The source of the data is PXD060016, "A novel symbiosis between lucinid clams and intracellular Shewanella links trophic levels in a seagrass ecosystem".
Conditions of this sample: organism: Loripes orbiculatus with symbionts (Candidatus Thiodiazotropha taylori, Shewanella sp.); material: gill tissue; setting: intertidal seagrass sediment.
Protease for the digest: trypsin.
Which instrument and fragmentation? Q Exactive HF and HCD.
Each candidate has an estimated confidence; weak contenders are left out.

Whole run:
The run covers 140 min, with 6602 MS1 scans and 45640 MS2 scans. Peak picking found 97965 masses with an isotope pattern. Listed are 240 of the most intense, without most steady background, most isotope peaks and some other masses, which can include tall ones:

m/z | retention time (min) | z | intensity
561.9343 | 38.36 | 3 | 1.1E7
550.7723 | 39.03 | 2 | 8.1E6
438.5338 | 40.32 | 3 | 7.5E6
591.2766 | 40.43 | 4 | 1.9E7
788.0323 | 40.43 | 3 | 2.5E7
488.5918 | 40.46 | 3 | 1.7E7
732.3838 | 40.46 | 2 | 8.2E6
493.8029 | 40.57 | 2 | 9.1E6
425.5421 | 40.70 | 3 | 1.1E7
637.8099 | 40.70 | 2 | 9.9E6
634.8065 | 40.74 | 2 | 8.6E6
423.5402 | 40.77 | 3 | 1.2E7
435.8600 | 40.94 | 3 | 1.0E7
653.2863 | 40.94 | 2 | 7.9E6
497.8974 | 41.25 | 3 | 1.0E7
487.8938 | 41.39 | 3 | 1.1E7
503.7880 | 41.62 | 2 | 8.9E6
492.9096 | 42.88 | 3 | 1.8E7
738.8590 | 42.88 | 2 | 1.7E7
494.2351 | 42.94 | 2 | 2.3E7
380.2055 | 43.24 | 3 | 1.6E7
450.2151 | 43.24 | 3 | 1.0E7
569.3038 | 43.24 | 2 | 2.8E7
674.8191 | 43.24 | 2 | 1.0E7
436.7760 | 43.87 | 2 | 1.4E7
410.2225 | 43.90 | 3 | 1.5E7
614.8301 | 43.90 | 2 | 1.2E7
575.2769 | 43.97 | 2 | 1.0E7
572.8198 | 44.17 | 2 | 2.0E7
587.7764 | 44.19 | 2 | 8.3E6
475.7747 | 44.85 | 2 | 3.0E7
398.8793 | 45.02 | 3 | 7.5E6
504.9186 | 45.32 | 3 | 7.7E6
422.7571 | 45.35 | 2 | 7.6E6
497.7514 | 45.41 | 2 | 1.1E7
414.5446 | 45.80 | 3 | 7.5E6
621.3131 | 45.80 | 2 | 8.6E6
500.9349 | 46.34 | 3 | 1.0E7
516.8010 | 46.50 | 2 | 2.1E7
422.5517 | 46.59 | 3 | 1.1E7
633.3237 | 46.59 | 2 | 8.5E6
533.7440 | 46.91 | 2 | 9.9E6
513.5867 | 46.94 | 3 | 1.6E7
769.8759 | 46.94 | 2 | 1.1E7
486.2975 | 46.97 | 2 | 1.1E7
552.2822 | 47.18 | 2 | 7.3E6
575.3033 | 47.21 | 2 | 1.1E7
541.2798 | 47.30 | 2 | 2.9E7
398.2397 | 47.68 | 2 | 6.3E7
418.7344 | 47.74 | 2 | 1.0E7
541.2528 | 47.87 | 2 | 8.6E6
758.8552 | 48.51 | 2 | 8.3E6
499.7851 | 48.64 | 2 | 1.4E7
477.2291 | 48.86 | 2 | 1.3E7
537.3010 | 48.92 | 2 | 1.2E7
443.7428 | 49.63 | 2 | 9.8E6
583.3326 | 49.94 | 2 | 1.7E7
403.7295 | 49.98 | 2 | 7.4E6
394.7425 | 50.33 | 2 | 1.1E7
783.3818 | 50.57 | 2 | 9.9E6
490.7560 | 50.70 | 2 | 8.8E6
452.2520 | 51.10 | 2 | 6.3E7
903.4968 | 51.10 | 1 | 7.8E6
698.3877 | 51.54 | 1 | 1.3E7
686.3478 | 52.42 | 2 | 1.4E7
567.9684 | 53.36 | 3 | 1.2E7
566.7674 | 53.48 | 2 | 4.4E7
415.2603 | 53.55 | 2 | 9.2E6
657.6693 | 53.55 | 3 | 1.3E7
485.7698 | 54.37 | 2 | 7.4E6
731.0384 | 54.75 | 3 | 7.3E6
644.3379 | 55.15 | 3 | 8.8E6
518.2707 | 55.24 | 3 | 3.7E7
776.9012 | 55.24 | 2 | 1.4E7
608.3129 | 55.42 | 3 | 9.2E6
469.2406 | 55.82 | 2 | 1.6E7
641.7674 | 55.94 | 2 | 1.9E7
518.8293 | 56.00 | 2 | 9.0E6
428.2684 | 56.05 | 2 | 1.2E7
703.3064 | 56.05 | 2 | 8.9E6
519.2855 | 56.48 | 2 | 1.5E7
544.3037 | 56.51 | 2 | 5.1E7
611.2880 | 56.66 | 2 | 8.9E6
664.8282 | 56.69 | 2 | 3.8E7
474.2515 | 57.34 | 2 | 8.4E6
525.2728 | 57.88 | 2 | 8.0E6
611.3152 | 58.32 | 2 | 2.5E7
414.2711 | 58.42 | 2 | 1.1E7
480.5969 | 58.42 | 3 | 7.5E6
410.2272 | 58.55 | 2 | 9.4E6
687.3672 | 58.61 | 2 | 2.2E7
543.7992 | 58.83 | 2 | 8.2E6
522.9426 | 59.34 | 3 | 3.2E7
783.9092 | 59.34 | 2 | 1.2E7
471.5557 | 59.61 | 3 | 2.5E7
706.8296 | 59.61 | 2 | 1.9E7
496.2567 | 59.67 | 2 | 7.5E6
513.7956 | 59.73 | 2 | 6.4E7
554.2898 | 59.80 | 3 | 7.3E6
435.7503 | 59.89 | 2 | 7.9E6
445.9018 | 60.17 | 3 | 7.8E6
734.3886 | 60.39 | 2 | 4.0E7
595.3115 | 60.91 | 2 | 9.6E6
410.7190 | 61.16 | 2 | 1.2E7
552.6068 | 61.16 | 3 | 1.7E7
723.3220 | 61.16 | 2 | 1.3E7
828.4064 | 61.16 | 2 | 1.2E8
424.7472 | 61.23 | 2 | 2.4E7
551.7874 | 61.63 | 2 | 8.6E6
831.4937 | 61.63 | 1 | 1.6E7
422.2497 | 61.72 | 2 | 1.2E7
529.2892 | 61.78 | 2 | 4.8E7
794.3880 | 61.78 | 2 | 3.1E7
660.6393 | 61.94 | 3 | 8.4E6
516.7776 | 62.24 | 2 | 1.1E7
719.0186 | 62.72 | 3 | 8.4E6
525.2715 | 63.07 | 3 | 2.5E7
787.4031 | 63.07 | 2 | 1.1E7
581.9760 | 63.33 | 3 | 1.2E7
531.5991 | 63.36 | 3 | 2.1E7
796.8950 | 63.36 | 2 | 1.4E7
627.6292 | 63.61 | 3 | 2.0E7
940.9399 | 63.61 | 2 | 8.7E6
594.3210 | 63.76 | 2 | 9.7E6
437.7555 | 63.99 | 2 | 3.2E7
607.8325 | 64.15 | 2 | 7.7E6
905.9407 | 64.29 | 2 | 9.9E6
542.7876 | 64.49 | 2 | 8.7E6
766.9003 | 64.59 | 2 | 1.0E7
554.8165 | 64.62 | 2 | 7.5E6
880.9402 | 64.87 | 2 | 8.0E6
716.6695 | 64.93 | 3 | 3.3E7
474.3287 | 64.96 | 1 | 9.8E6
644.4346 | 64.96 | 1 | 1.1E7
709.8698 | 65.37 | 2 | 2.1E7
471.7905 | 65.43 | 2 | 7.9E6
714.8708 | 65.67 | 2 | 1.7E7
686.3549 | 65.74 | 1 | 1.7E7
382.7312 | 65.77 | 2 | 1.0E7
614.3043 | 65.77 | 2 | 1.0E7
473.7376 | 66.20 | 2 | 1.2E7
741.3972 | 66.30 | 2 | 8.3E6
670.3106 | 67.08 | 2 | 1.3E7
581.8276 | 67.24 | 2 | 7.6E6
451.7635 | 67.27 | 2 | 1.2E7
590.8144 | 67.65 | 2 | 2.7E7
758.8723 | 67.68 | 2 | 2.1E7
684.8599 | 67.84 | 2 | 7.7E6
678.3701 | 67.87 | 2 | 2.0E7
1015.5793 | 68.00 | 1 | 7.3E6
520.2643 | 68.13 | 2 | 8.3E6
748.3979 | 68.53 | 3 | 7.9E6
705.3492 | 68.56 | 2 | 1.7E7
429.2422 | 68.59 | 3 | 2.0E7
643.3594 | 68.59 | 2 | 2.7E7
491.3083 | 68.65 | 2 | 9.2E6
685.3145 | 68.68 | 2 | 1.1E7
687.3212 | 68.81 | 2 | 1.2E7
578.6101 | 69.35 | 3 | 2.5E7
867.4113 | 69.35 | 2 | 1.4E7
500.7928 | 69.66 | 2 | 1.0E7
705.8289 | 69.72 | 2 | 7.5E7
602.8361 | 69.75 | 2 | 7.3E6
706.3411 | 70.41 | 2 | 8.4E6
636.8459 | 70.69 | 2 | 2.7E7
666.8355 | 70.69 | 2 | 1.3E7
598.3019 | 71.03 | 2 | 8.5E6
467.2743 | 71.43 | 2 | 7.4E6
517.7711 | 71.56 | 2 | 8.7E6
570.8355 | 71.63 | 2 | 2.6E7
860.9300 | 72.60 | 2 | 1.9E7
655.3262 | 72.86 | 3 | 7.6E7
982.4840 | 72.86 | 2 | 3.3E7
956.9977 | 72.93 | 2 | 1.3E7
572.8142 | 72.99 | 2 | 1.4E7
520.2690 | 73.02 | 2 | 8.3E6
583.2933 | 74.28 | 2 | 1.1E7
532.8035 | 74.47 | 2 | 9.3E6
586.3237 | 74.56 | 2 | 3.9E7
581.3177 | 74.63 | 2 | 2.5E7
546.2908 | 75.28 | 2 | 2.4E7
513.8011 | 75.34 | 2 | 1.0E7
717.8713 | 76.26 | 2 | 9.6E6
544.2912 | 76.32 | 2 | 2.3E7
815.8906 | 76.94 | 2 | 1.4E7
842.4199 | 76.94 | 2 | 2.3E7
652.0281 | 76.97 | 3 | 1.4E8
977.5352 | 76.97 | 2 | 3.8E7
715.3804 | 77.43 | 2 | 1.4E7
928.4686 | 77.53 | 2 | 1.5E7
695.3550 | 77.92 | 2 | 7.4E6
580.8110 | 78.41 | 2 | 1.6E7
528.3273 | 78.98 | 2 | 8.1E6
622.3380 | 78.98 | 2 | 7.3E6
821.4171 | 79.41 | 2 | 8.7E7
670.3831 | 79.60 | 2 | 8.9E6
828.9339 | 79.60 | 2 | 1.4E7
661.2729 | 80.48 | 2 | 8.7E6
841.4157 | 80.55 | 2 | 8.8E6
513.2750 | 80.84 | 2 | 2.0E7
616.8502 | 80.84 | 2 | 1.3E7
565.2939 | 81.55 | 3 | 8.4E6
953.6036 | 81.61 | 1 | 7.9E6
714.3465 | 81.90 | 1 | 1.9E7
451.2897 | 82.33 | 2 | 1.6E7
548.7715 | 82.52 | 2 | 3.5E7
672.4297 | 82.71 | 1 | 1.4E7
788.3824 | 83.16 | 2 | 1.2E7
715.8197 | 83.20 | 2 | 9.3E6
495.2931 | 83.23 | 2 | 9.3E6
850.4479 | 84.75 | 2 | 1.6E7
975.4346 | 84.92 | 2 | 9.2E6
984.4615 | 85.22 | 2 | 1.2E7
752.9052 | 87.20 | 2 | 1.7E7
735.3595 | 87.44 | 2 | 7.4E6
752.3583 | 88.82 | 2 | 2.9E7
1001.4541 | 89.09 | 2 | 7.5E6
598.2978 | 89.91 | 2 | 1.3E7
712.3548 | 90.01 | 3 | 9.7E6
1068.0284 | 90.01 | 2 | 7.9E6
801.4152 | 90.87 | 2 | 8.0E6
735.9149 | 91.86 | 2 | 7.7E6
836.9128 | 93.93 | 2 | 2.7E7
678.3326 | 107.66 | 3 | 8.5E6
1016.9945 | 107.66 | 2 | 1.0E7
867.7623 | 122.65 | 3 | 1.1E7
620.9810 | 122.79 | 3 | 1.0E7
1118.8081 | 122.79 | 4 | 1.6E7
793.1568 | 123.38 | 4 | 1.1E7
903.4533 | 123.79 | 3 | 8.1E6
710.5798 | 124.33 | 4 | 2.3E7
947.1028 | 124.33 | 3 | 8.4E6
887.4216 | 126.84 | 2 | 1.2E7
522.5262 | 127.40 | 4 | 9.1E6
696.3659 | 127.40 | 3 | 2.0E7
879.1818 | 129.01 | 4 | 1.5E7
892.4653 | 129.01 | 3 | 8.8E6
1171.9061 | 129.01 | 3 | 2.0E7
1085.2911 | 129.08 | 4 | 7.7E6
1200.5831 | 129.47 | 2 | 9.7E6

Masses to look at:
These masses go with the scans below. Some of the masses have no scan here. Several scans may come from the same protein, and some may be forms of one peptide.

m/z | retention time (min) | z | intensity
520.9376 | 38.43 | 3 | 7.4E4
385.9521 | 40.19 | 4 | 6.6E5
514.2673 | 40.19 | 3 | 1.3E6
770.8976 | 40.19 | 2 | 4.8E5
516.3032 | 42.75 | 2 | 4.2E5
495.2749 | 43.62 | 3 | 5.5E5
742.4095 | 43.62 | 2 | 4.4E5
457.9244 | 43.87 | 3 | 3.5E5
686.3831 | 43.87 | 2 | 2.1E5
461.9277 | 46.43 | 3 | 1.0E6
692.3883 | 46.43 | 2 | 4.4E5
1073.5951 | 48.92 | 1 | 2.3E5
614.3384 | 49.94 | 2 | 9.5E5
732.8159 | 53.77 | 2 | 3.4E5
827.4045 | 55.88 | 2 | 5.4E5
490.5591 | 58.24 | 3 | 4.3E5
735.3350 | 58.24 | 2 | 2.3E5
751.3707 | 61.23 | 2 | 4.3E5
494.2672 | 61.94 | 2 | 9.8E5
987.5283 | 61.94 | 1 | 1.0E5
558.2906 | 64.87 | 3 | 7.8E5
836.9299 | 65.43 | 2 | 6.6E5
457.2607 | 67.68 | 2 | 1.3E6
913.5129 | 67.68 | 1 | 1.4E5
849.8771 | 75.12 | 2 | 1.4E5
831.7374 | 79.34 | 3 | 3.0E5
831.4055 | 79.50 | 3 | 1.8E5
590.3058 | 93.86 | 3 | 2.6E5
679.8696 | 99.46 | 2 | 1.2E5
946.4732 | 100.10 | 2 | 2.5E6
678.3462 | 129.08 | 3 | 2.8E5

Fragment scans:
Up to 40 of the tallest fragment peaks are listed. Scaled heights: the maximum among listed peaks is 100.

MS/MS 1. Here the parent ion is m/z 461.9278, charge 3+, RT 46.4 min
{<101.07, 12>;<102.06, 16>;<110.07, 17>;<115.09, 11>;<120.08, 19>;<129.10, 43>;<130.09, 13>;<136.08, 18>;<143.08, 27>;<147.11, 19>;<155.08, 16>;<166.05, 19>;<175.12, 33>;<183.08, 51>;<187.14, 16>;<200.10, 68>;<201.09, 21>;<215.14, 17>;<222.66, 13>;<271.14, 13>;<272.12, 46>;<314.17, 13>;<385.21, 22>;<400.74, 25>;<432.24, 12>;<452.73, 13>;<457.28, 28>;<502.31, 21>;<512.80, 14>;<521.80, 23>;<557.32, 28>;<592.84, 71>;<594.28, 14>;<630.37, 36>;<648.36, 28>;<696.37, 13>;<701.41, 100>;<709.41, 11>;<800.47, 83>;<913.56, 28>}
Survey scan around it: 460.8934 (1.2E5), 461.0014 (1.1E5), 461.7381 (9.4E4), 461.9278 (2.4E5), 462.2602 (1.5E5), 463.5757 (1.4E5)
Candidate: AQAAEIVAQAQKR
How sure: 99%
Peak labels: 101.07: immonium Q; 102.06: immonium E; 115.09: internal AA-CO; 143.08: internal AA; 175.12: y1; 183.08: b2-NH3; 200.10: b2; 201.09: internal AE; 271.14: b3; 272.12: internal AAE; 314.17: internal AEI; 385.21: internal AAEI; 400.74: y7++; 457.28: y8++; 502.31: y4; 512.80: y9-H2O++; 521.80: y9++; 557.32: y10++; 592.84: y11++; 630.37: y5; 648.36: y12-NH3++; 701.41: y6; 800.47: y7; 913.56: y8

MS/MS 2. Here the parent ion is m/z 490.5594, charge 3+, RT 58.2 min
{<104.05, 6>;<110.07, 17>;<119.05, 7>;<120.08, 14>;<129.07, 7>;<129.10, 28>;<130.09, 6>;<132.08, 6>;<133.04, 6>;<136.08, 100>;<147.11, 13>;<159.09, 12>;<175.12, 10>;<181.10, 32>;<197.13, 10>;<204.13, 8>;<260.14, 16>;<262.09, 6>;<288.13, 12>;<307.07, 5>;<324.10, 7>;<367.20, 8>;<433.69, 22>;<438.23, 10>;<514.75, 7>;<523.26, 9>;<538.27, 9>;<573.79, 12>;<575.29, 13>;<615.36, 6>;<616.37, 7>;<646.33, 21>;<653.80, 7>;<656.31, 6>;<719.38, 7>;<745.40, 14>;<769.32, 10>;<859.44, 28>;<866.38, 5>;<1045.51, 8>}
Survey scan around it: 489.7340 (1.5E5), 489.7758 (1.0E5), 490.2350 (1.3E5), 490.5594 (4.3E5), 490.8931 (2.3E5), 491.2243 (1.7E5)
Candidate: YC(cam)TWNVAHAYGK
How sure: 99%
Peak labels: 110.07: immonium H; 129.10: y1-H2O; 130.09: y1-NH3; 133.04: immonium C(cam); 136.08: immonium Y; 147.11: y1; 159.09: immonium W; 204.13: y2; 262.09: internal C(cam)T; 324.10: b2; 367.20: y3; 438.23: y4; 514.75: y9-NH3++; 523.26: y9++; 573.79: y10++; 575.29: y5; 646.33: y6; 653.80: y11++; 745.40: y7; 859.44: y8; 1045.51: y9

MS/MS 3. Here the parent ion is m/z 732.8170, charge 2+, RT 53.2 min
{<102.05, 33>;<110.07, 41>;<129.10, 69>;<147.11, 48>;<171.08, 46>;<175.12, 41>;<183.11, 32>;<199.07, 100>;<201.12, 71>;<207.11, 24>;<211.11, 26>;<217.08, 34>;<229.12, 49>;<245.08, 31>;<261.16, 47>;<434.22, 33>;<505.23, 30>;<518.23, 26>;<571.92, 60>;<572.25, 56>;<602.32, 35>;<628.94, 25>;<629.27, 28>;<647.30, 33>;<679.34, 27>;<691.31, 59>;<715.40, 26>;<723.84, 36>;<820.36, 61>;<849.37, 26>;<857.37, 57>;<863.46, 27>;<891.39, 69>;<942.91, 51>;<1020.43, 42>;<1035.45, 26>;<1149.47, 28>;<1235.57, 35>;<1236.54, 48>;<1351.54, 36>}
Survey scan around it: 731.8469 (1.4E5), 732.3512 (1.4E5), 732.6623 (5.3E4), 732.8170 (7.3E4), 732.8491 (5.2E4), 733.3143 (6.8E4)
Candidate: IDSEEAEWNSER
How sure: 99%
Peak labels: 102.05: immonium E; 175.12: y1; 201.12: a2; 211.11: b2-H2O; 229.12: b2; 505.23: y4; 691.31: y5; 820.36: y6; 891.39: y7; 1020.43: y8; 1149.47: y9; 1351.54: y11

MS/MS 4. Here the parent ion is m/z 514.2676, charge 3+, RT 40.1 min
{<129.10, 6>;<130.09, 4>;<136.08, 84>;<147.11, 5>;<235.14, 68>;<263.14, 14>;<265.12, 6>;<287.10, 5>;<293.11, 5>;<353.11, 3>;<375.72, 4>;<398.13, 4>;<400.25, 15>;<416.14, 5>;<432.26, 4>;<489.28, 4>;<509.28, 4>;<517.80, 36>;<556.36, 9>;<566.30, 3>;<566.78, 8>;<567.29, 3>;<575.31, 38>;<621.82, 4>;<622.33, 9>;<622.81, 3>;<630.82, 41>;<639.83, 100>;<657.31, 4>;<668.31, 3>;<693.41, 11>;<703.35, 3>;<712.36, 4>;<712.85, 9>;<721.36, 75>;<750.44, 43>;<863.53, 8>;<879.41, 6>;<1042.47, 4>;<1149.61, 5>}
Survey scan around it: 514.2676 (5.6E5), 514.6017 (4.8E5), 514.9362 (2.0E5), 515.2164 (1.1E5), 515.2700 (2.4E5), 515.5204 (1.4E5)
Candidate: VYEDGNIGHRPGVK
How sure: 99%
Peak labels: 129.10: y1-H2O; 130.09: y1-NH3; 136.08: immonium Y; 147.11: y1; 235.14: a2; 263.14: b2; 265.12: internal YE-CO; 287.10: internal DGN; 293.11: internal YE; 375.72: y7++; 400.25: y4; 416.14: internal EDGN; 432.26: y8++; 489.28: y9++; 509.28: y10-NH3++; 517.80: y10++; 556.36: y5; 566.30: y11-H2O++; 575.31: y11++; 630.82: y12-H2O++; 639.83: y12++; 693.41: y6; 712.36: y13-H2O++; 712.85: y13-NH3++; 721.36: y13++; 750.44: y7; 863.53: y8; 1149.61: y11

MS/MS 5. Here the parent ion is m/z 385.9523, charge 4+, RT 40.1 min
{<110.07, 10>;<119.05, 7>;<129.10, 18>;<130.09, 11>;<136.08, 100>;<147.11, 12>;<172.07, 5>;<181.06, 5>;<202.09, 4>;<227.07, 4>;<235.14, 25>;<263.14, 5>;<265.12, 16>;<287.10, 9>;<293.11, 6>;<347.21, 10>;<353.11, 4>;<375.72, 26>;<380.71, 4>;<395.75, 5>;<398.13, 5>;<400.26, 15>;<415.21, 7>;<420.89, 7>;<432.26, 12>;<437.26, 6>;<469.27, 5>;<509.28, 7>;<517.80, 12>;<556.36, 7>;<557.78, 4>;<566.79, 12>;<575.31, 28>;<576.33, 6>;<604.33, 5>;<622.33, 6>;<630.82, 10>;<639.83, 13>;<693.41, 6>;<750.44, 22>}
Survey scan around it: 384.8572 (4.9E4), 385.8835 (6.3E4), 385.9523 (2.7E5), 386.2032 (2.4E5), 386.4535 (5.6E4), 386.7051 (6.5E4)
Same neutral mass as scan 4, at another charge and at about the same time. Shared peaks include that scan's y5, y6, y7, y7++, y8++, y10++, y11++ and y12++.
Candidate: VYEDGNIGHRPGVK
How sure: 99%
Peak labels: 110.07: immonium H; 129.10: y1-H2O; 130.09: y1-NH3; 136.08: immonium Y; 147.11: y1; 172.07: internal GN; 235.14: a2; 263.14: b2; 265.12: internal YE-CO; 287.10: internal DGN; 293.11: internal YE; 347.21: y6++; 375.72: y7++; 400.26: y4; 432.26: y8++; 509.28: y10-NH3++; 517.80: y10++; 556.36: y5; 566.79: y11-NH3++; 575.31: y11++; 630.82: y12-H2O++; 639.83: y12++; 693.41: y6; 750.44: y7

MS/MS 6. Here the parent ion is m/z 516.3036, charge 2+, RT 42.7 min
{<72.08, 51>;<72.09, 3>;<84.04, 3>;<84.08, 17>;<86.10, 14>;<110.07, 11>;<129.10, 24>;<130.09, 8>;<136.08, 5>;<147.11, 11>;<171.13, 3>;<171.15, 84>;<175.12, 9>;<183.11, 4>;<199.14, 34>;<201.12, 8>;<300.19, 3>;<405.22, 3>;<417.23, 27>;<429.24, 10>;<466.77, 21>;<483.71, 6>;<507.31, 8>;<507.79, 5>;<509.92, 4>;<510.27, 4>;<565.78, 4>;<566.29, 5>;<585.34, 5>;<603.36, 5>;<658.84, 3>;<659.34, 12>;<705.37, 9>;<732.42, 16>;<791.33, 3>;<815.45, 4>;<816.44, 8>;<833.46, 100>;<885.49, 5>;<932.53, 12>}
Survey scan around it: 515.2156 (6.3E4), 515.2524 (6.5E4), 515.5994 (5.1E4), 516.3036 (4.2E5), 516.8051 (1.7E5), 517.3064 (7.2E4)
Candidate: VVTFRPGQK
How sure: 95%
Peak labels: 72.08: immonium V; 84.04: immonium Q-NH3; 84.08: immonium K-NH3; 129.10: y1-H2O; 130.09: y1-NH3; 147.11: y1; 171.15: a2; 183.11: internal VT-H2O; 199.14: b2; 201.12: internal VT; 300.19: b3; 405.22: internal TFR; 417.23: y7++; 429.24: y4; 466.77: y8++; 507.79: prec-NH3++; 585.34: y5; 603.36: b5; 732.42: y6; 815.45: y7-H2O; 816.44: y7-NH3; 833.46: y7; 885.49: b8; 932.53: y8

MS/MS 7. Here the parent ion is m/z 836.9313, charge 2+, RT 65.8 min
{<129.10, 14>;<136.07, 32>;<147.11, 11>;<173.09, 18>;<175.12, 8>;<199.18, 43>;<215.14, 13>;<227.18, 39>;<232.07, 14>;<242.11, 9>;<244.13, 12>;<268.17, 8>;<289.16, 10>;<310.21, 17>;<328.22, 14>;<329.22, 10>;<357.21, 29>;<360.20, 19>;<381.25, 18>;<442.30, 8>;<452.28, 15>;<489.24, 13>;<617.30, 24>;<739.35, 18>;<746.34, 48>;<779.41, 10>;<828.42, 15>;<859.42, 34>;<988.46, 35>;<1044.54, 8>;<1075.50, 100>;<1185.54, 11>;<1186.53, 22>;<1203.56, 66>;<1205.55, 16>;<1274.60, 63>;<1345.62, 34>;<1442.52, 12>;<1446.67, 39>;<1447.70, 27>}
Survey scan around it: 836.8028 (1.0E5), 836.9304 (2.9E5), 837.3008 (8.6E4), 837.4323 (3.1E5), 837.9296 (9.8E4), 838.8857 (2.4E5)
Candidate: ILTAAQSEIEQEANR
How sure: 99%
Peak labels: 173.09: internal TA; 175.12: y1; 199.18: a2; 215.14: internal LT; 227.18: b2; 244.13: internal TAA; 289.16: y2; 310.21: b3-H2O; 328.22: b3; 357.21: internal LTAA; 360.20: y3; 381.25: b4-H2O; 452.28: b5-H2O; 489.24: y4; 617.30: y5; 746.34: y6; 828.42: prec-NH3++; 859.42: y7; 988.46: y8; 1075.50: y9; 1185.54: y10-H2O; 1186.53: y10-NH3; 1203.56: y10; 1274.60: y11; 1345.62: y12; 1446.67: y13

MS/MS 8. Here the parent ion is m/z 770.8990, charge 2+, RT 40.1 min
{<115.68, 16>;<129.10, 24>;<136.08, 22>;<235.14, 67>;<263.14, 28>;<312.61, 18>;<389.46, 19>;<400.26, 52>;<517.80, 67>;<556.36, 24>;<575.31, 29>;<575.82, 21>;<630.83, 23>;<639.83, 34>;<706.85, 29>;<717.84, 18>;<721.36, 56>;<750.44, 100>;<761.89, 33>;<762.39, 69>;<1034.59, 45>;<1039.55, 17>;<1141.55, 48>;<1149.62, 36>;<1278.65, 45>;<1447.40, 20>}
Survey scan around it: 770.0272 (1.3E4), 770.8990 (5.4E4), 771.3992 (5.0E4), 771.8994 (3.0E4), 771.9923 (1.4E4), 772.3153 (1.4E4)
Same neutral mass as scan 4, at another charge and at about the same time. Recurring here: scan 4's y4, y5, y7, y10++, y11, y11++, y12++ and y13++.
Candidate: VYEDGNIGHRPGVK
How sure: 99%
Peak labels: 129.10: y1-H2O; 136.08: immonium Y; 235.14: a2; 263.14: b2; 400.26: y4; 517.80: y10++; 556.36: y5; 575.31: y11++; 630.83: y12-H2O++; 639.83: y12++; 721.36: y13++; 750.44: y7; 761.89: prec-H2O++; 762.39: prec-NH3++; 1034.59: y10; 1141.55: b10; 1149.62: y11; 1278.65: y12

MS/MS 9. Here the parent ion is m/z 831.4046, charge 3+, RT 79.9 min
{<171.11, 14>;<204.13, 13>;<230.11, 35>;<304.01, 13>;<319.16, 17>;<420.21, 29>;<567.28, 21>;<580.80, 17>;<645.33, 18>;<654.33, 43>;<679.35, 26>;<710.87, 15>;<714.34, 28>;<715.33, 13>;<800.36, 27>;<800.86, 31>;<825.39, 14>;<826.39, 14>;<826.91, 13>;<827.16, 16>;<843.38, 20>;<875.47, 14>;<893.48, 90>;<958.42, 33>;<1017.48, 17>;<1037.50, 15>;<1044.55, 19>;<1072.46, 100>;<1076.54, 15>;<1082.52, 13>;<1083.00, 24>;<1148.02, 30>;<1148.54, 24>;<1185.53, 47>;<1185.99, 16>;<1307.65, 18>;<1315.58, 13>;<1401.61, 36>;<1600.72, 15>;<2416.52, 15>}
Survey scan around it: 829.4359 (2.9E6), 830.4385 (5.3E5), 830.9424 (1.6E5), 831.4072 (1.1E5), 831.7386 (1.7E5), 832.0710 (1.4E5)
Candidate: GKEQHVTLPTSEINDEFFTDGK
How sure: 99%
Peak labels: 204.13: y2; 319.16: y3; 420.21: y4; 567.28: y5; 580.80: b11-H2O++; 645.33: b12-H2O++; 654.33: b12++; 679.35: b6; 710.87: b13++; 714.34: y6; 800.36: y14++; 800.86: y14++ 13C; 825.39: prec-H2O+++; 843.38: y7; 875.47: b8-H2O; 893.48: b8; 958.42: y8; 1072.46: y9; 1185.53: y10; 1307.65: b12; 1401.61: y12

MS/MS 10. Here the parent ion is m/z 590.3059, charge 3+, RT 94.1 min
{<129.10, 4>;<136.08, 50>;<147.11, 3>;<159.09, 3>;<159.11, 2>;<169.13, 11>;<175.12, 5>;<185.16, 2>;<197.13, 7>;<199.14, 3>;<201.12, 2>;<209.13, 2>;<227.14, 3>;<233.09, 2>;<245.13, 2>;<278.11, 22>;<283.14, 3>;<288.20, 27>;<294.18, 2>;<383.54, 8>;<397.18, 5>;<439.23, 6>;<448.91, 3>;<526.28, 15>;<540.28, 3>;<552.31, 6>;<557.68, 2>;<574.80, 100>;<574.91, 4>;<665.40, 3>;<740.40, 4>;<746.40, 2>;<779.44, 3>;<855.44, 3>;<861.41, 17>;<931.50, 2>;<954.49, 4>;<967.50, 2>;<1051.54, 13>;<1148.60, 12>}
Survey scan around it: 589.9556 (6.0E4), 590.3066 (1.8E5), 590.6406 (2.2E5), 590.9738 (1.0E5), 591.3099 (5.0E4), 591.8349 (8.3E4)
Candidate: GGYFPVPPVDSLHDIR
How sure: 50%
Not ruled out: GGYFPVPPVDSLHDLR - 50%
I/L variants: identical fragment masses.
Peak labels for the leading candidate: 136.08: immonium Y; 169.13: internal PV-CO; 175.12: y1; 197.13: internal PV; 201.12: internal SL; 245.13: internal FP; 278.11: b3; 288.20: y2; 294.18: internal PVP; 526.28: y9++; 540.28: y4; 574.80: y10++; 740.40: y6; 746.40: y13++; 855.44: y7; 954.49: y8; 1051.54: y9; 1148.60: y10

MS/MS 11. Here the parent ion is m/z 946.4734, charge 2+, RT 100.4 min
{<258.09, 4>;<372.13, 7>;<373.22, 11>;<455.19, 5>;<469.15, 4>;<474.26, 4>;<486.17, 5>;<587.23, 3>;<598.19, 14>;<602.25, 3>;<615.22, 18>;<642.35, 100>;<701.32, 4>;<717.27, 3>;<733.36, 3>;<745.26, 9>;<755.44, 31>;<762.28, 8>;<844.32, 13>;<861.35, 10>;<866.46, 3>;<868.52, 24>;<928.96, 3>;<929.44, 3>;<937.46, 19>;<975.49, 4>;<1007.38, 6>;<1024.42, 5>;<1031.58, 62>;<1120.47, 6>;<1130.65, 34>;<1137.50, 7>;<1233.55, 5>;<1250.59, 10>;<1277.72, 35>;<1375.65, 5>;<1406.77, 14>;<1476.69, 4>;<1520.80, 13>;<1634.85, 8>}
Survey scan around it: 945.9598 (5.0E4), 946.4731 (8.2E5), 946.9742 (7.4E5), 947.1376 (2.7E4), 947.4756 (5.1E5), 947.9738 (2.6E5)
Candidate: ALTETN(deam)GDIELAIENMR as its M+1 isotope
How sure: 40%
Not ruled out: ALTETNGDIELAIENMR as its M+2 isotope - 20%; VC(cam)GATFSLSSNLQSHKR - 5%; another sequence or form - 35%
Peak labels for the leading candidate: 733.36: y6; 975.49: y8; 1375.65: y12; 1476.69: y13

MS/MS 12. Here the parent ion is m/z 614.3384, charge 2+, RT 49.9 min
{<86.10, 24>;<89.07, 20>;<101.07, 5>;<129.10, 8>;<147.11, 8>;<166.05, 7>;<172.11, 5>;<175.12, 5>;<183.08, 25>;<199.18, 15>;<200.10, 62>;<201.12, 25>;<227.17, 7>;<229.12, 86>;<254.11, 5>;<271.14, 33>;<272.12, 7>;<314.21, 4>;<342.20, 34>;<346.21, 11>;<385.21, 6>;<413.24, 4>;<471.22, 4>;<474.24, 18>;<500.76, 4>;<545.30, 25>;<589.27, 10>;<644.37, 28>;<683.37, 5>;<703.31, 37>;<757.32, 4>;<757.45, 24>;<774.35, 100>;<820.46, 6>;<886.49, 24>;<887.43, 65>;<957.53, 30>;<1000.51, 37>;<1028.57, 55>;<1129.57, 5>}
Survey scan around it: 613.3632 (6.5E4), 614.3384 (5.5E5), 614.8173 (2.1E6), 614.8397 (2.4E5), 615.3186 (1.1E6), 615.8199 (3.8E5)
Relative to scan 1, the neutral mass is about 156.10 Da lighter. Shared peaks include that scan's b2 and b3. Moved by the same mass: scan 1's y4 to 346.21 (y3 here), y6 to 545.30 (y5 here), y7 to 644.37 (y6 here), y8 to 757.45 (y7 here).
Candidate: AQAAEIVAQAQK
How sure: 99%
Peak labels: 86.10: immonium L/I; 101.07: immonium Q; 129.10: y1-H2O; 147.11: y1; 172.11: a2; 183.08: b2-NH3; 200.10: b2; 254.11: b3-NH3; 271.14: b3; 272.12: internal AAE; 346.21: y3; 385.21: internal AAEI; 413.24: internal AEIV; 471.22: b5; 545.30: y5; 644.37: y6; 683.37: b7; 757.45: y7; 886.49: y8; 957.53: y9; 1028.57: y10
Looks chimeric with: VEIIANDQGNR (2+, m/z 614.82): 175.12: y1; 229.12: b2; 342.20: b3; 474.24: y4; 589.27: y5; 703.31: y6; 774.35: y7; 887.43: y8; 1000.51: y9

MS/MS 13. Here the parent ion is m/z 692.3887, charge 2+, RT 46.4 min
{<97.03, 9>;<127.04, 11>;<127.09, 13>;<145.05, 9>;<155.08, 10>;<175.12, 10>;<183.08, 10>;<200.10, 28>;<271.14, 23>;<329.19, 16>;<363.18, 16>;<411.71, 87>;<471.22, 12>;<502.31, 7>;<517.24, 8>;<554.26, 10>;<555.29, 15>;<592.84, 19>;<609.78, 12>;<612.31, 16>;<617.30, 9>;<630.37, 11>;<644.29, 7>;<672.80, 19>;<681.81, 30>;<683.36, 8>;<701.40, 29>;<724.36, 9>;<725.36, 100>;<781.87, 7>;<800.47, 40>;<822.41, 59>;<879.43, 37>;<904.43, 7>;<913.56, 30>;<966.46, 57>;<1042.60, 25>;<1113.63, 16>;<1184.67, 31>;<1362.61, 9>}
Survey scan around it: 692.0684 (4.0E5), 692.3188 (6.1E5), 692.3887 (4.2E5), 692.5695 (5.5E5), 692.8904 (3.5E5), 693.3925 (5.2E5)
The same neutral mass as scan 1, in a different charge state and at about the same time. The peaks in common include that scan's b3, y1, y4, y5, y6, y7, y8 and y11++.
Candidate: AQAAEIVAQAQKR
How sure: 99%
Peak labels: 175.12: y1; 183.08: b2-NH3; 200.10: b2; 271.14: b3; 471.22: b5; 502.31: y4; 592.84: y11++; 630.37: y5; 701.40: y6; 800.47: y7; 913.56: y8; 1042.60: y9; 1113.63: y10; 1184.67: y11

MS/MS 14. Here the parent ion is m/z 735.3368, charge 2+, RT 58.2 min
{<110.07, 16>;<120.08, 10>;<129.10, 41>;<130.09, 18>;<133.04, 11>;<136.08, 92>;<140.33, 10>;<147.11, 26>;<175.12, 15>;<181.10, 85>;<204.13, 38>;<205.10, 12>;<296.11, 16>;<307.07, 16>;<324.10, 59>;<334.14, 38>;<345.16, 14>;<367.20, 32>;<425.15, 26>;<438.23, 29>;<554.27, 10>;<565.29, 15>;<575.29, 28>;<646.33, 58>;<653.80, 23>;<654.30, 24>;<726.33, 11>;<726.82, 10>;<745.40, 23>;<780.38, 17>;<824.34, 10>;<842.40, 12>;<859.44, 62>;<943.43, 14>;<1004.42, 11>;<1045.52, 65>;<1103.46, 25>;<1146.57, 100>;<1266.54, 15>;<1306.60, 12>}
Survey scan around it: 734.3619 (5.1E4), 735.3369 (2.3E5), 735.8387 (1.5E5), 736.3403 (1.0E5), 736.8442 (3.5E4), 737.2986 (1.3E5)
The same neutral mass as scan 2, in a different charge state and at about the same time. Shared peaks include scan 2's y3, y4, y5, y6, y7, y8, y9 and y11++.
Candidate: YC(cam)TWNVAHAYGK
How sure: 99%
Peak labels: 110.07: immonium H; 129.10: y1-H2O; 130.09: y1-NH3; 133.04: immonium C(cam); 136.08: immonium Y; 147.11: y1; 204.13: y2; 296.11: a2; 324.10: b2; 367.20: y3; 425.15: b3; 438.23: y4; 575.29: y5; 646.33: y6; 653.80: y11++; 726.33: prec-H2O++; 726.82: prec-NH3++; 745.40: y7; 824.34: b6; 859.44: y8; 1045.52: y9; 1146.57: y10; 1266.54: b10; 1306.60: y11

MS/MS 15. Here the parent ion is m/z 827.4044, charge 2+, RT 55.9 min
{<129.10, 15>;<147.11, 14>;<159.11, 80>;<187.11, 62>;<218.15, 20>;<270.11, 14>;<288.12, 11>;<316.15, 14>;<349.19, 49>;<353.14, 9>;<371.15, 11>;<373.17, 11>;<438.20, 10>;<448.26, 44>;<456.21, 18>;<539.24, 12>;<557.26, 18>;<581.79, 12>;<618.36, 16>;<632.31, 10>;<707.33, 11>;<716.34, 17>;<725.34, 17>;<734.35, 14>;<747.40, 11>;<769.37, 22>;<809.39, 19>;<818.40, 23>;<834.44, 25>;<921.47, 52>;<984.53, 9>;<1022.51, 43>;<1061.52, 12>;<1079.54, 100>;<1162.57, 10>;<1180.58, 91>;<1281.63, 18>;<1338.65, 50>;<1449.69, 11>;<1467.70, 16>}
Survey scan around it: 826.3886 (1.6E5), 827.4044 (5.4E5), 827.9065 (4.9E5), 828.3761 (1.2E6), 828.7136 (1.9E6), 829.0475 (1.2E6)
Candidate: SVEGTTGTSSEAVVMAK
How sure: 99%
Peak labels: 129.10: y1-H2O; 147.11: y1; 159.11: a2; 187.11: b2; 218.15: y2; 270.11: internal EGT-H2O; 288.12: internal EGT; 316.15: b3; 349.19: y3; 373.17: b4; 448.26: y4; 456.21: b5-H2O; 557.26: b6-H2O; 581.79: y12-H2O++; 618.36: y6; 632.31: y13-H2O++; 725.34: y15-H2O++; 734.35: y15++; 747.40: y7; 818.40: prec-H2O++; 834.44: y8; 921.47: y9; 1022.51: y10; 1061.52: y11-H2O; 1079.54: y11; 1162.57: y12-H2O; 1180.58: y12; 1281.63: y13; 1338.65: y14; 1449.69: y15-H2O; 1467.70: y15

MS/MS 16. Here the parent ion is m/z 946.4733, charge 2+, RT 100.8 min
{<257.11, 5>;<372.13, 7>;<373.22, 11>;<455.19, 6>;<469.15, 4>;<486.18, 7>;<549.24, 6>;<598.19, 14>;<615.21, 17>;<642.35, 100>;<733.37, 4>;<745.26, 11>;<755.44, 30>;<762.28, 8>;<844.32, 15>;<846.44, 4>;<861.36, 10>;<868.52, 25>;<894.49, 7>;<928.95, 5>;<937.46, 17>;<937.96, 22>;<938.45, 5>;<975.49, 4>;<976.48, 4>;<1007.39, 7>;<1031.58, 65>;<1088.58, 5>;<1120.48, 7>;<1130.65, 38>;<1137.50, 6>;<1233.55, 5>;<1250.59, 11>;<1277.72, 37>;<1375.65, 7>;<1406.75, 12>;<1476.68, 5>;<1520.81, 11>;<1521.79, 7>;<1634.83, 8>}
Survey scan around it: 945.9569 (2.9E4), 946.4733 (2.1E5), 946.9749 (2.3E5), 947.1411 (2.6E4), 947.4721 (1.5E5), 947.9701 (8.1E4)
Candidate: ALTETN(deam)GDIELAIENMR as its M+1 isotope
How sure: 55%
Not ruled out: ALTETNGDIELAIENMR as its M+2 isotope - 35%
Either deamidation, or the instrument picked a heavier isotope.
Peak labels for the leading candidate: 549.24: y4; 733.37: y6; 846.44: y7; 937.46: prec-NH3++; 937.96: prec-NH3++ 13C; 975.49: y8; 1088.58: y9; 1375.65: y12; 1476.68: y13

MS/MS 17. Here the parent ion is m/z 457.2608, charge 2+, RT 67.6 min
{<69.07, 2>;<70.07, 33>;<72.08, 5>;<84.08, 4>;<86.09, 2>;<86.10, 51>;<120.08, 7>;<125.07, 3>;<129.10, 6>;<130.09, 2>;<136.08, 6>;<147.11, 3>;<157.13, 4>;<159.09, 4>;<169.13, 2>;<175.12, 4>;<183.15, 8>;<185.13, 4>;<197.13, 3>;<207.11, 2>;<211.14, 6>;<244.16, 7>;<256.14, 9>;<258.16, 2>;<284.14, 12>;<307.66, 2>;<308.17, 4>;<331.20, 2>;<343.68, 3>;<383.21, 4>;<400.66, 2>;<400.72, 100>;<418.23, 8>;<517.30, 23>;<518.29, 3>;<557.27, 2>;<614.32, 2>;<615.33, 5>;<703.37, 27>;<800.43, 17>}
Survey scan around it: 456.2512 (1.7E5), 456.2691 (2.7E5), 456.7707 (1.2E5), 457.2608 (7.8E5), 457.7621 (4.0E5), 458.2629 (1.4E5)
Candidate: IPWVSSPK
How sure: 99%
Peak labels: 70.07: immonium P; 72.08: immonium V; 84.08: immonium K-NH3; 86.10: immonium L/I; 129.10: y1-H2O; 130.09: y1-NH3; 147.11: y1; 159.09: immonium W; 183.15: a2; 211.14: b2; 244.16: y2; 256.14: internal PW-CO; 284.14: internal PW; 331.20: y3; 343.68: y6-NH3++; 383.21: internal PWV; 400.72: y7++; 418.23: y4; 517.30: y5; 557.27: internal PWVSS; 703.37: y6; 800.43: y7

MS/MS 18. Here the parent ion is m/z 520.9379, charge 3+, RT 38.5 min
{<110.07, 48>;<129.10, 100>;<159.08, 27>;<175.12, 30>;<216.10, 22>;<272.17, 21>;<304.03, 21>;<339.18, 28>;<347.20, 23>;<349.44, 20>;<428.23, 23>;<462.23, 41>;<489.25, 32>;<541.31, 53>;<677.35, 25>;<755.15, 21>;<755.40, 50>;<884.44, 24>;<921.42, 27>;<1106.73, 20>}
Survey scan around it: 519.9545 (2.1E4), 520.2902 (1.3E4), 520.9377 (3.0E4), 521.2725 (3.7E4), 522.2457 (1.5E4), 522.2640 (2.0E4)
Candidate: RAAEIVDESKDTAR
How sure: 99%
Peak labels: 175.12: y1; 339.18: y6++; 347.20: y3; 428.23: b4; 462.23: y4; 541.31: b5; 677.35: y6; 755.40: b7; 884.44: b8; 921.42: y8

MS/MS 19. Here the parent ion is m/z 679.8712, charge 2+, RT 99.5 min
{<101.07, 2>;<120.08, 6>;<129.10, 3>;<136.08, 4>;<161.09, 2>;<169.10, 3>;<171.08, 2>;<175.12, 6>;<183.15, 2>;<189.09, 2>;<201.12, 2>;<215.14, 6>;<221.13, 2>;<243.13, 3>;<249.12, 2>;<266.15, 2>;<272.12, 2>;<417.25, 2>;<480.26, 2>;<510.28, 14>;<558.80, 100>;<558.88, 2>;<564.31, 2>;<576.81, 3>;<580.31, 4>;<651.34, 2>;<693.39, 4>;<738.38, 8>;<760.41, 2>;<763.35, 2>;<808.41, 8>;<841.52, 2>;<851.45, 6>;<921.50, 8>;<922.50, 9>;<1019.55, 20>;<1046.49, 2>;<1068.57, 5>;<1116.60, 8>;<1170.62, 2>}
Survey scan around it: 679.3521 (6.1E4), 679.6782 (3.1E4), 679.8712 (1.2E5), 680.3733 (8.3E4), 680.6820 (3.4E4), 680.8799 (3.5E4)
Candidate: ELPPALSSELFR
How sure: 99%
Peak labels: 120.08: immonium F; 169.10: internal PA; 175.12: y1; 201.12: internal LS; 215.14: a2; 243.13: b2; 266.15: internal PPA; 510.28: y9++; 558.80: y10++; 564.31: y4; 651.34: y5; 738.38: y6; 851.45: y7; 922.50: y8; 1019.55: y9; 1116.60: y10

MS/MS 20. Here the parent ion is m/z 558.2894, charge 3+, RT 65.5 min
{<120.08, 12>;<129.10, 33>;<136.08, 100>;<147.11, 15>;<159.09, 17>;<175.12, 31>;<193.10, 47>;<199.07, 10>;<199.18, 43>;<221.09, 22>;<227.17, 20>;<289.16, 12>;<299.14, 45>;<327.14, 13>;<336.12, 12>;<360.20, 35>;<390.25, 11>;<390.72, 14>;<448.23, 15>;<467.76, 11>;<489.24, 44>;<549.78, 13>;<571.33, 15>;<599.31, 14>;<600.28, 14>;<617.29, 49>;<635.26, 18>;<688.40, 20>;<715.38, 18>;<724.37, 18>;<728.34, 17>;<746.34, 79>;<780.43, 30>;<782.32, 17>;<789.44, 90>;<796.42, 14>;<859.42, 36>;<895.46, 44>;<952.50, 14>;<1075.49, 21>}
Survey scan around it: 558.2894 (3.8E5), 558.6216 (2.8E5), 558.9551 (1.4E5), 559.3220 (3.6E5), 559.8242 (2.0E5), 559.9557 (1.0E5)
The same neutral mass as scan 7, in a different charge state and at about the same time. Recurring here: that scan's b2, y1, y2, y3, y4, y6, y7 and y9.
Candidate: ILTAAQSEIEQEANR
How sure: 99%
Peak labels: 175.12: y1; 199.18: a2; 227.17: b2; 289.16: y2; 360.20: y3; 489.24: y4; 600.28: y5-NH3; 728.34: y6-H2O; 746.34: y6; 796.42: b8-H2O; 859.42: y7; 1075.49: y9

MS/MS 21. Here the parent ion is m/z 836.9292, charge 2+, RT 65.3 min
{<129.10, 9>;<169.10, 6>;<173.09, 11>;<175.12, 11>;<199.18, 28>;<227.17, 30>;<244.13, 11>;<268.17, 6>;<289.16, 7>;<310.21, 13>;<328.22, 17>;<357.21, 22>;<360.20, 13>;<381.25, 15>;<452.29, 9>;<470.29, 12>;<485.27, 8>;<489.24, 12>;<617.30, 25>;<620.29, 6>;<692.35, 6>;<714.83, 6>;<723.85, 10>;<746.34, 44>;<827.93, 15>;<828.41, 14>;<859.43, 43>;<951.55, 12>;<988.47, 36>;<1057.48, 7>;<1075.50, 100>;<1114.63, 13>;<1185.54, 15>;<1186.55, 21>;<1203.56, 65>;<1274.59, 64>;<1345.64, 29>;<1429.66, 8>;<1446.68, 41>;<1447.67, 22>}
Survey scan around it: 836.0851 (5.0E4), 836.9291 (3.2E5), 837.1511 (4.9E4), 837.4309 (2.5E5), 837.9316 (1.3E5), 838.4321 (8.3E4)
Same neutral mass as scan 20, at another charge and at about the same time. Shared peaks include scan 20's b2, y1, y2, y3, y4, y6, y7 and y9.
Candidate: ILTAAQSEIEQEANR
How sure: 99%
Peak labels: 173.09: internal TA; 175.12: y1; 199.18: a2; 227.17: b2; 244.13: internal TAA; 289.16: y2; 310.21: b3-H2O; 328.22: b3; 357.21: internal LTAA; 360.20: y3; 381.25: b4-H2O; 452.29: b5-H2O; 470.29: b5; 489.24: y4; 617.30: y5; 714.83: y13-H2O++; 723.85: y13++; 746.34: y6; 827.93: prec-H2O++; 828.41: prec-NH3++; 859.43: y7; 988.47: y8; 1057.48: y9-H2O; 1075.50: y9; 1185.54: y10-H2O; 1186.55: y10-NH3; 1203.56: y10; 1274.59: y11; 1345.64: y12; 1429.66: y13-NH3; 1446.68: y13

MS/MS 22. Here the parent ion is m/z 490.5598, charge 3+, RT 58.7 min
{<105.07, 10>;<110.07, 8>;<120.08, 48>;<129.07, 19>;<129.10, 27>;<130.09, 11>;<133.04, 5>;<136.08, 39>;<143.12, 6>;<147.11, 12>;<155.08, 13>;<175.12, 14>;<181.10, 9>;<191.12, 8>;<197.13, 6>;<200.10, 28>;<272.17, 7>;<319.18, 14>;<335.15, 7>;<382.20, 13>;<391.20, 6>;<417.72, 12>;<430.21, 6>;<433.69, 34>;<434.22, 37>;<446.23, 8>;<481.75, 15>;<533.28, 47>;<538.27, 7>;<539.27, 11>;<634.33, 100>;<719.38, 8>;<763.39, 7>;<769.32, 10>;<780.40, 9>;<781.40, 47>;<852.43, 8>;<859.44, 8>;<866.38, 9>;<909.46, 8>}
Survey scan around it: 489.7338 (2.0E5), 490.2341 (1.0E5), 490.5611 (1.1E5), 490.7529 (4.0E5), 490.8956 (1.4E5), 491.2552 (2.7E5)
Candidate: YC(cam)TWNVAHAYGK
How sure: 60%
Not ruled out: another sequence or form - 40%
Peak labels: 110.07: immonium H; 129.10: y1-H2O; 130.09: y1-NH3; 133.04: immonium C(cam); 136.08: immonium Y; 147.11: y1; 859.44: y8

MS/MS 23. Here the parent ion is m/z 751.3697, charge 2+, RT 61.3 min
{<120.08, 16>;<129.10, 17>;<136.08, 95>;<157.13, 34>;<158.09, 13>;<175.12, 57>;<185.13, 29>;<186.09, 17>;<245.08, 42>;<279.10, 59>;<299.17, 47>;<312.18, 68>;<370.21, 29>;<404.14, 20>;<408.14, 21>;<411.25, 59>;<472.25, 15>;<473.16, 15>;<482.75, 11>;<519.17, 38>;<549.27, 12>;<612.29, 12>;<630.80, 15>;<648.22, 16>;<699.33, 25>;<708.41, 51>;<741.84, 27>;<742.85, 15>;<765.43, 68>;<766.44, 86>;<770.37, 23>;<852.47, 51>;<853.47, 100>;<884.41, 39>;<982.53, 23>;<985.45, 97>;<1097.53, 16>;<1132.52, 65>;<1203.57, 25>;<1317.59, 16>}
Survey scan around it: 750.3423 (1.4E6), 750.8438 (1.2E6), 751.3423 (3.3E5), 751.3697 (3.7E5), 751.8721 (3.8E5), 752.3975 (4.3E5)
Candidate: ALNAFTNASTNSYK
How sure: 99%
Peak labels: 120.08: immonium F; 129.10: y1-H2O; 136.08: immonium Y; 157.13: a2; 185.13: b2; 299.17: b3; 370.21: b4; 612.29: y5; 699.33: y6; 742.85: prec-NH3++; 770.37: y7; 884.41: y8; 985.45: y9; 1132.52: y10; 1203.57: y11; 1317.59: y12

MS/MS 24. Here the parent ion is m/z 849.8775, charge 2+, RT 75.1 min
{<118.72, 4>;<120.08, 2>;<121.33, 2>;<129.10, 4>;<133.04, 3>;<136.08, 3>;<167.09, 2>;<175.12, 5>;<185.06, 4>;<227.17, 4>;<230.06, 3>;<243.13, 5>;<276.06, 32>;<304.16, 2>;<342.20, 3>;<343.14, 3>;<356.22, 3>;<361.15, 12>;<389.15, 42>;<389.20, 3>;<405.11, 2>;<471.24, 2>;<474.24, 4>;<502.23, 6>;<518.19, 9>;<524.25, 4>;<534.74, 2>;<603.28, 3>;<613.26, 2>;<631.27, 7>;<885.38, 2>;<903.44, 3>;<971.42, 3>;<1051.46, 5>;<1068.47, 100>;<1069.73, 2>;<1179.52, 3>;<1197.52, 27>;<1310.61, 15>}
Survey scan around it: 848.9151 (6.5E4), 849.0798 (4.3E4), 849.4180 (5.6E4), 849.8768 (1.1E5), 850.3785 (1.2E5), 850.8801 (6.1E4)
Candidate: C(cam)DILEPSTMQGYER
How sure: 99%
Peak labels: 133.04: a1; 136.08: immonium Y; 175.12: y1; 227.17: internal IL; 243.13: internal LE; 276.06: b2; 304.16: y2; 342.20: internal DIL; 356.22: internal ILE; 361.15: a3; 389.15: b3; 471.24: internal DILE; 474.24: a4; 502.23: b4; 524.25: y4; 534.74: y9++; 603.28: a5; 613.26: b5-H2O; 631.27: b5; 971.42: y8; 1068.47: y9; 1197.52: y10; 1310.61: y11

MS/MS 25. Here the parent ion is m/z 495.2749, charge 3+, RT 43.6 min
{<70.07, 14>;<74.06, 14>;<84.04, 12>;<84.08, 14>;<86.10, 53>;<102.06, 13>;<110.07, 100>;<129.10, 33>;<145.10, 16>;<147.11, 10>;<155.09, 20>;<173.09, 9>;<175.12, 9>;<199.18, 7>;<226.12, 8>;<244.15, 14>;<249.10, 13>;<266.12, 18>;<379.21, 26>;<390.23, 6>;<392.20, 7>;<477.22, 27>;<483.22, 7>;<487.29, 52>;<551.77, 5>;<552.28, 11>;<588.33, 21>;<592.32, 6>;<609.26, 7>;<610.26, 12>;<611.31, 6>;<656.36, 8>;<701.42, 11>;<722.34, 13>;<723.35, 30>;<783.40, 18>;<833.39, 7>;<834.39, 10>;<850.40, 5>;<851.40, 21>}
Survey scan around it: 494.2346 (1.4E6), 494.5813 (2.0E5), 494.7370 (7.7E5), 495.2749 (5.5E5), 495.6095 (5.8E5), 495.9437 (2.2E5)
Candidate: TAKPQAGEITPGSVK
How sure: 99%
Peak labels: 70.07: immonium P; 74.06: y1++; 84.04: immonium E-H2O; 84.08: immonium K-NH3; 86.10: immonium L/I; 102.06: immonium E; 129.10: y1-H2O; 145.10: a2; 147.11: y1; 173.09: b2; 244.15: y5++; 390.23: y4; 392.20: b8++; 483.22: internal PQAGE; 487.29: y5; 588.33: y6; 592.32: y12++; 611.31: b13-NH3++; 656.36: y13++; 701.42: y7; 783.40: b8

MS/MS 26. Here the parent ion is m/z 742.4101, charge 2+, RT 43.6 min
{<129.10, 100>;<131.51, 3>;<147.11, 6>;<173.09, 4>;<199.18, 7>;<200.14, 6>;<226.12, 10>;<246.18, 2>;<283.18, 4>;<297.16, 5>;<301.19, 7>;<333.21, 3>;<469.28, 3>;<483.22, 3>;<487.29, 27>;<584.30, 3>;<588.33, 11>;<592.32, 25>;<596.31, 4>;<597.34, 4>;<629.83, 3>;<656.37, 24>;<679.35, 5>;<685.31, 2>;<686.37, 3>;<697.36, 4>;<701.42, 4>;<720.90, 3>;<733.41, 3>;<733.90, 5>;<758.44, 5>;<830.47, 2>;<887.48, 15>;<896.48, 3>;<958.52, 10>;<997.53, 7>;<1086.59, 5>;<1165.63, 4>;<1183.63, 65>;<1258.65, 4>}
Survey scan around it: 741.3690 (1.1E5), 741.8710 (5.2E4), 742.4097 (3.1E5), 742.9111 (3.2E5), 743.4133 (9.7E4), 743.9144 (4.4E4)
Same neutral mass as scan 25, in a different charge state and at about the same time. Shared peaks include that scan's b2, y1, y5, y6, y7, y12++ and y13++.
Candidate: TAKPQAGEITPGSVK
How sure: 99%
Peak labels: 129.10: y1-H2O; 147.11: y1; 173.09: b2; 200.14: internal AK; 226.12: internal PQ; 246.18: y2; 283.18: b3-H2O; 297.16: internal PQA; 301.19: b3; 333.21: y3; 469.28: y5-H2O; 483.22: internal PQAGE; 487.29: y5; 588.33: y6; 592.32: y12++; 596.31: internal PQAGEI; 597.34: b6; 656.37: y13++; 701.42: y7; 733.41: prec-H2O++; 733.90: prec-NH3++; 830.47: y8; 887.48: y9; 896.48: b9; 958.52: y10; 997.53: b10; 1086.59: y11; 1165.63: y12-H2O; 1183.63: y12

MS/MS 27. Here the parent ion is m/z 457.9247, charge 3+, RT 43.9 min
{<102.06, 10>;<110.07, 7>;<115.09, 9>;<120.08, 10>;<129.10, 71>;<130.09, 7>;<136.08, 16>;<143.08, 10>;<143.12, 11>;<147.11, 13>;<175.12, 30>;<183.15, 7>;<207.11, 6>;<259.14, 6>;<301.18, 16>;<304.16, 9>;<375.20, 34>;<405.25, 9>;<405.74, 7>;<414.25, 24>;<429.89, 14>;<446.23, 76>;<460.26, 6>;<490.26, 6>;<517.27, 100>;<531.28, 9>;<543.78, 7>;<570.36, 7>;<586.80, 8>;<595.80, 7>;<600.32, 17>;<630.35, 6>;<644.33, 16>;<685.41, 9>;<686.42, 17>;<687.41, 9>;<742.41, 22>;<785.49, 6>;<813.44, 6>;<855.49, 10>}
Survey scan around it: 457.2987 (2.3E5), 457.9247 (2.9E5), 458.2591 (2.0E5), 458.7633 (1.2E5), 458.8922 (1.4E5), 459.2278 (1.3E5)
Candidate: KKEIADGLAAAER
How sure: 99%
Peak labels: 102.06: immonium E; 115.09: internal AA-CO; 129.10: b2++; 143.08: internal AA; 175.12: y1; 259.14: y5++; 304.16: y2; 375.20: y3; 446.23: y4; 517.27: y5; 570.36: b5; 630.35: y6; 742.41: b7; 855.49: b8

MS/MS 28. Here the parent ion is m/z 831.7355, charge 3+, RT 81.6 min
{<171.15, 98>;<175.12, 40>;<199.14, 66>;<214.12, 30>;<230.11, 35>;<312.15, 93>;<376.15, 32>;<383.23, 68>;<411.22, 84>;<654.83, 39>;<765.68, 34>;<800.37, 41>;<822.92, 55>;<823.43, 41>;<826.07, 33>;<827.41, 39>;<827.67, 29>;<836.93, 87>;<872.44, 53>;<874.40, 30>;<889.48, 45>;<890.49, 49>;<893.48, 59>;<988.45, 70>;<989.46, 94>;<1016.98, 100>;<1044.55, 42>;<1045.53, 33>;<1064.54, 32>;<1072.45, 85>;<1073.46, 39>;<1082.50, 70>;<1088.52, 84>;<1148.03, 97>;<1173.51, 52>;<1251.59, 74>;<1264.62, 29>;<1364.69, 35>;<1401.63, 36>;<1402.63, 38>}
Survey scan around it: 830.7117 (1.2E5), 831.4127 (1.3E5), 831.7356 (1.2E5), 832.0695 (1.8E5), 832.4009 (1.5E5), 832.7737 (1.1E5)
Candidate: GKEQHVTLPTSEINDEFFTDGK as its M+1 isotope
How sure: 35%
Not ruled out: VVMMC(cam)EAPDHSKEDFVLLSGTK - 25%; another sequence or form - 40%
Different peptides fit this precursor.
Peak labels for the leading candidate: 800.37: y14++; 893.48: b8; 1016.98: y18-NH3++; 1072.45: y9; 1401.63: y12; 1402.63: y12 13C

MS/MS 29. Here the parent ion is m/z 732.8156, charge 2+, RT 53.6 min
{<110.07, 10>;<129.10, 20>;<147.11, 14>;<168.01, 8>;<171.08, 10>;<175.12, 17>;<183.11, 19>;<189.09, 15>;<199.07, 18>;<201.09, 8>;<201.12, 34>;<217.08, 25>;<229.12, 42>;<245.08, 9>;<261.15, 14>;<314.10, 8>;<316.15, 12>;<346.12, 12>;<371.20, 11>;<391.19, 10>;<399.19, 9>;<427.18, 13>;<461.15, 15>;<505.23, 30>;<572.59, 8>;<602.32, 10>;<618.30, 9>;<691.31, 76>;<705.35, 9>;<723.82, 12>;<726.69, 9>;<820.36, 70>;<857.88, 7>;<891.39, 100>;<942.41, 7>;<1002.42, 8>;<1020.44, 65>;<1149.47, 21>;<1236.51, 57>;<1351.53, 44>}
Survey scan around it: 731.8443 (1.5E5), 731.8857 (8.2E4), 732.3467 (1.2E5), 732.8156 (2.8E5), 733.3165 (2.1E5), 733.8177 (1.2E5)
Same precursor as scan 3 and at about the same time. The peaks in common include that scan's y1, y4, y5, y6, y7, y8, y9 and y11.
Candidate: IDSEEAEWNSER
How sure: 99%
Peak labels: 175.12: y1; 189.09: internal SE-CO; 199.07: internal SE-H2O; 201.09: internal EA; 201.12: a2; 217.08: internal SE; 229.12: b2; 316.15: b3; 346.12: internal SEE; 391.19: y3; 427.18: b4-H2O; 461.15: internal DSEE; 505.23: y4; 691.31: y5; 820.36: y6; 891.39: y7; 1002.42: y8-H2O; 1020.44: y8; 1149.47: y9; 1236.51: y10; 1351.53: y11

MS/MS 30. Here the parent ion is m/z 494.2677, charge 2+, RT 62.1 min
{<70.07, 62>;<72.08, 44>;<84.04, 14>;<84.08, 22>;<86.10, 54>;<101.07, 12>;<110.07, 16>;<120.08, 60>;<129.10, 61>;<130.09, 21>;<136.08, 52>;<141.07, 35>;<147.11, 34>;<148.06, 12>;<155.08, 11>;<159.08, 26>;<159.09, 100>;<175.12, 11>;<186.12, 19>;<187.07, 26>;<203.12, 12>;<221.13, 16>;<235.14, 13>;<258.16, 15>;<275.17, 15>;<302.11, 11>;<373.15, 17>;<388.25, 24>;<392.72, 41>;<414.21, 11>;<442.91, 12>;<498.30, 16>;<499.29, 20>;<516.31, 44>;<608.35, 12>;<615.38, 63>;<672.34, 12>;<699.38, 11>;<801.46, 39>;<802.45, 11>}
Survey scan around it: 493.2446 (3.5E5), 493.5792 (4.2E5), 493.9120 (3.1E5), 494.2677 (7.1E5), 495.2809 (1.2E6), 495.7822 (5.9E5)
Candidate: ADWVQIQK
How sure: 99%
Peak labels: 72.08: immonium V; 84.04: immonium Q-NH3; 84.08: immonium K-NH3; 86.10: immonium L/I; 101.07: immonium Q; 129.10: y1-H2O; 130.09: y1-NH3; 147.11: y1; 159.08: a2; 159.09: immonium W; 187.07: b2; 275.17: y2; 302.11: internal DW; 373.15: b3; 388.25: y3; 392.72: y6-NH3++; 414.21: internal WVQ; 498.30: y4-H2O; 499.29: y4-NH3; 516.31: y4; 615.38: y5; 801.46: y6

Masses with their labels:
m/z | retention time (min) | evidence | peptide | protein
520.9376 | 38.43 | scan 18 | RAAEIVDESKDTAR | atpF
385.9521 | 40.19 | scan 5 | VYEDGNIGHRPGVK | glnA
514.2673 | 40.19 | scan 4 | VYEDGNIGHRPGVK | glnA
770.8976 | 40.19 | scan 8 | VYEDGNIGHRPGVK | glnA
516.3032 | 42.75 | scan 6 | VVTFRPGQK | ihfA
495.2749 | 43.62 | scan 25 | TAKPQAGEITPGSVK | Peptidylprolyl isomerase (A0A9E4N6K0)
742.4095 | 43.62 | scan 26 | TAKPQAGEITPGSVK | Peptidylprolyl isomerase (A0A9E4N6K0)
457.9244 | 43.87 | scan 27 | KKEIADGLAAAER | atpF
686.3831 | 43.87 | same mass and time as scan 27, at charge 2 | KKEIADGLAAAER | atpF
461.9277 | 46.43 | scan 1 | AQAAEIVAQAQKR | atpF
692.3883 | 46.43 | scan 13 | AQAAEIVAQAQKR | atpF
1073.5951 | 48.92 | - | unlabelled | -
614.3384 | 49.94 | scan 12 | AQAAEIVAQAQK | atpF
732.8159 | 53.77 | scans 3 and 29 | IDSEEAEWNSER | glnA
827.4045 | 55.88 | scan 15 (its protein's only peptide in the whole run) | SVEGTTGTSSEAVVMAK | DUF4426 domain-containing protein (A0A9E4P1R0) (rests on one peptide)
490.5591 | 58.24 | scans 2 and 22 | YC(cam)TWNVAHAYGK | glnA
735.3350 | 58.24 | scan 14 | YC(cam)TWNVAHAYGK | glnA
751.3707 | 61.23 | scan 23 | ALNAFTNASTNSYK | glnA
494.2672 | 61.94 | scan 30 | ADWVQIQK | glnA
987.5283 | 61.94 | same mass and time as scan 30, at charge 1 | ADWVQIQK | glnA
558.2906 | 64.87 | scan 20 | ILTAAQSEIEQEANR | atpF
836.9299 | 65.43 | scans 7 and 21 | ILTAAQSEIEQEANR | atpF
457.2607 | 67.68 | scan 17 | IPWVSSPK | glnA
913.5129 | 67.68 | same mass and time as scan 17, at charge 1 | IPWVSSPK | glnA
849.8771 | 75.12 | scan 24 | C(cam)DILEPSTMQGYER | glnA
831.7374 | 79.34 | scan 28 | GKEQHVTLPTSEINDEFFTDGK as its M+1 isotope (only a guess) | glnA, if the peptide is right
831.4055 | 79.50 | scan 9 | GKEQHVTLPTSEINDEFFTDGK | glnA
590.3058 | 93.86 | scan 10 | GGYFPVPPVDSLHDIR (I or L uncertain) | glnA
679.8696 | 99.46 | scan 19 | ELPPALSSELFR | Peptidylprolyl isomerase (A0A9E4N6K0)
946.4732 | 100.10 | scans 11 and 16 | ALTETN(deam)GDIELAIENMR as its M+1 isotope (uncertain) | -
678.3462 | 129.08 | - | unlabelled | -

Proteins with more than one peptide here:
- Scans 1, 7, 12, 13, 18, 20, 21 and 27: 5 peptides of ATP synthase subunit b (atpF, A0A9E4U3F3, Candidatus Thiodiazotropha). These scans cover residues 37-49, 70-95 and 101-115 of its 156 residues.
- Scans 2, 3, 4, 5, 8, 9, 10, 14, 17, 23, 24, 29 and 30: 9 peptides of Glutamine synthetase (glnA, A0A9E4P6V7, Candidatus Thiodiazotropha). These scans cover residues 26-47, 89-102, 151-192, 232-251, 307-320 and 345-352 of its 468 residues. Scans 22 and 28 may belong here too.
- Scans 19, 25 and 26: 2 peptides of Peptidylprolyl isomerase (JAZ07_19150, A0A9E4N6K0, Candidatus Thiodiazotropha). These scans cover residues 20-46 of its 109 residues.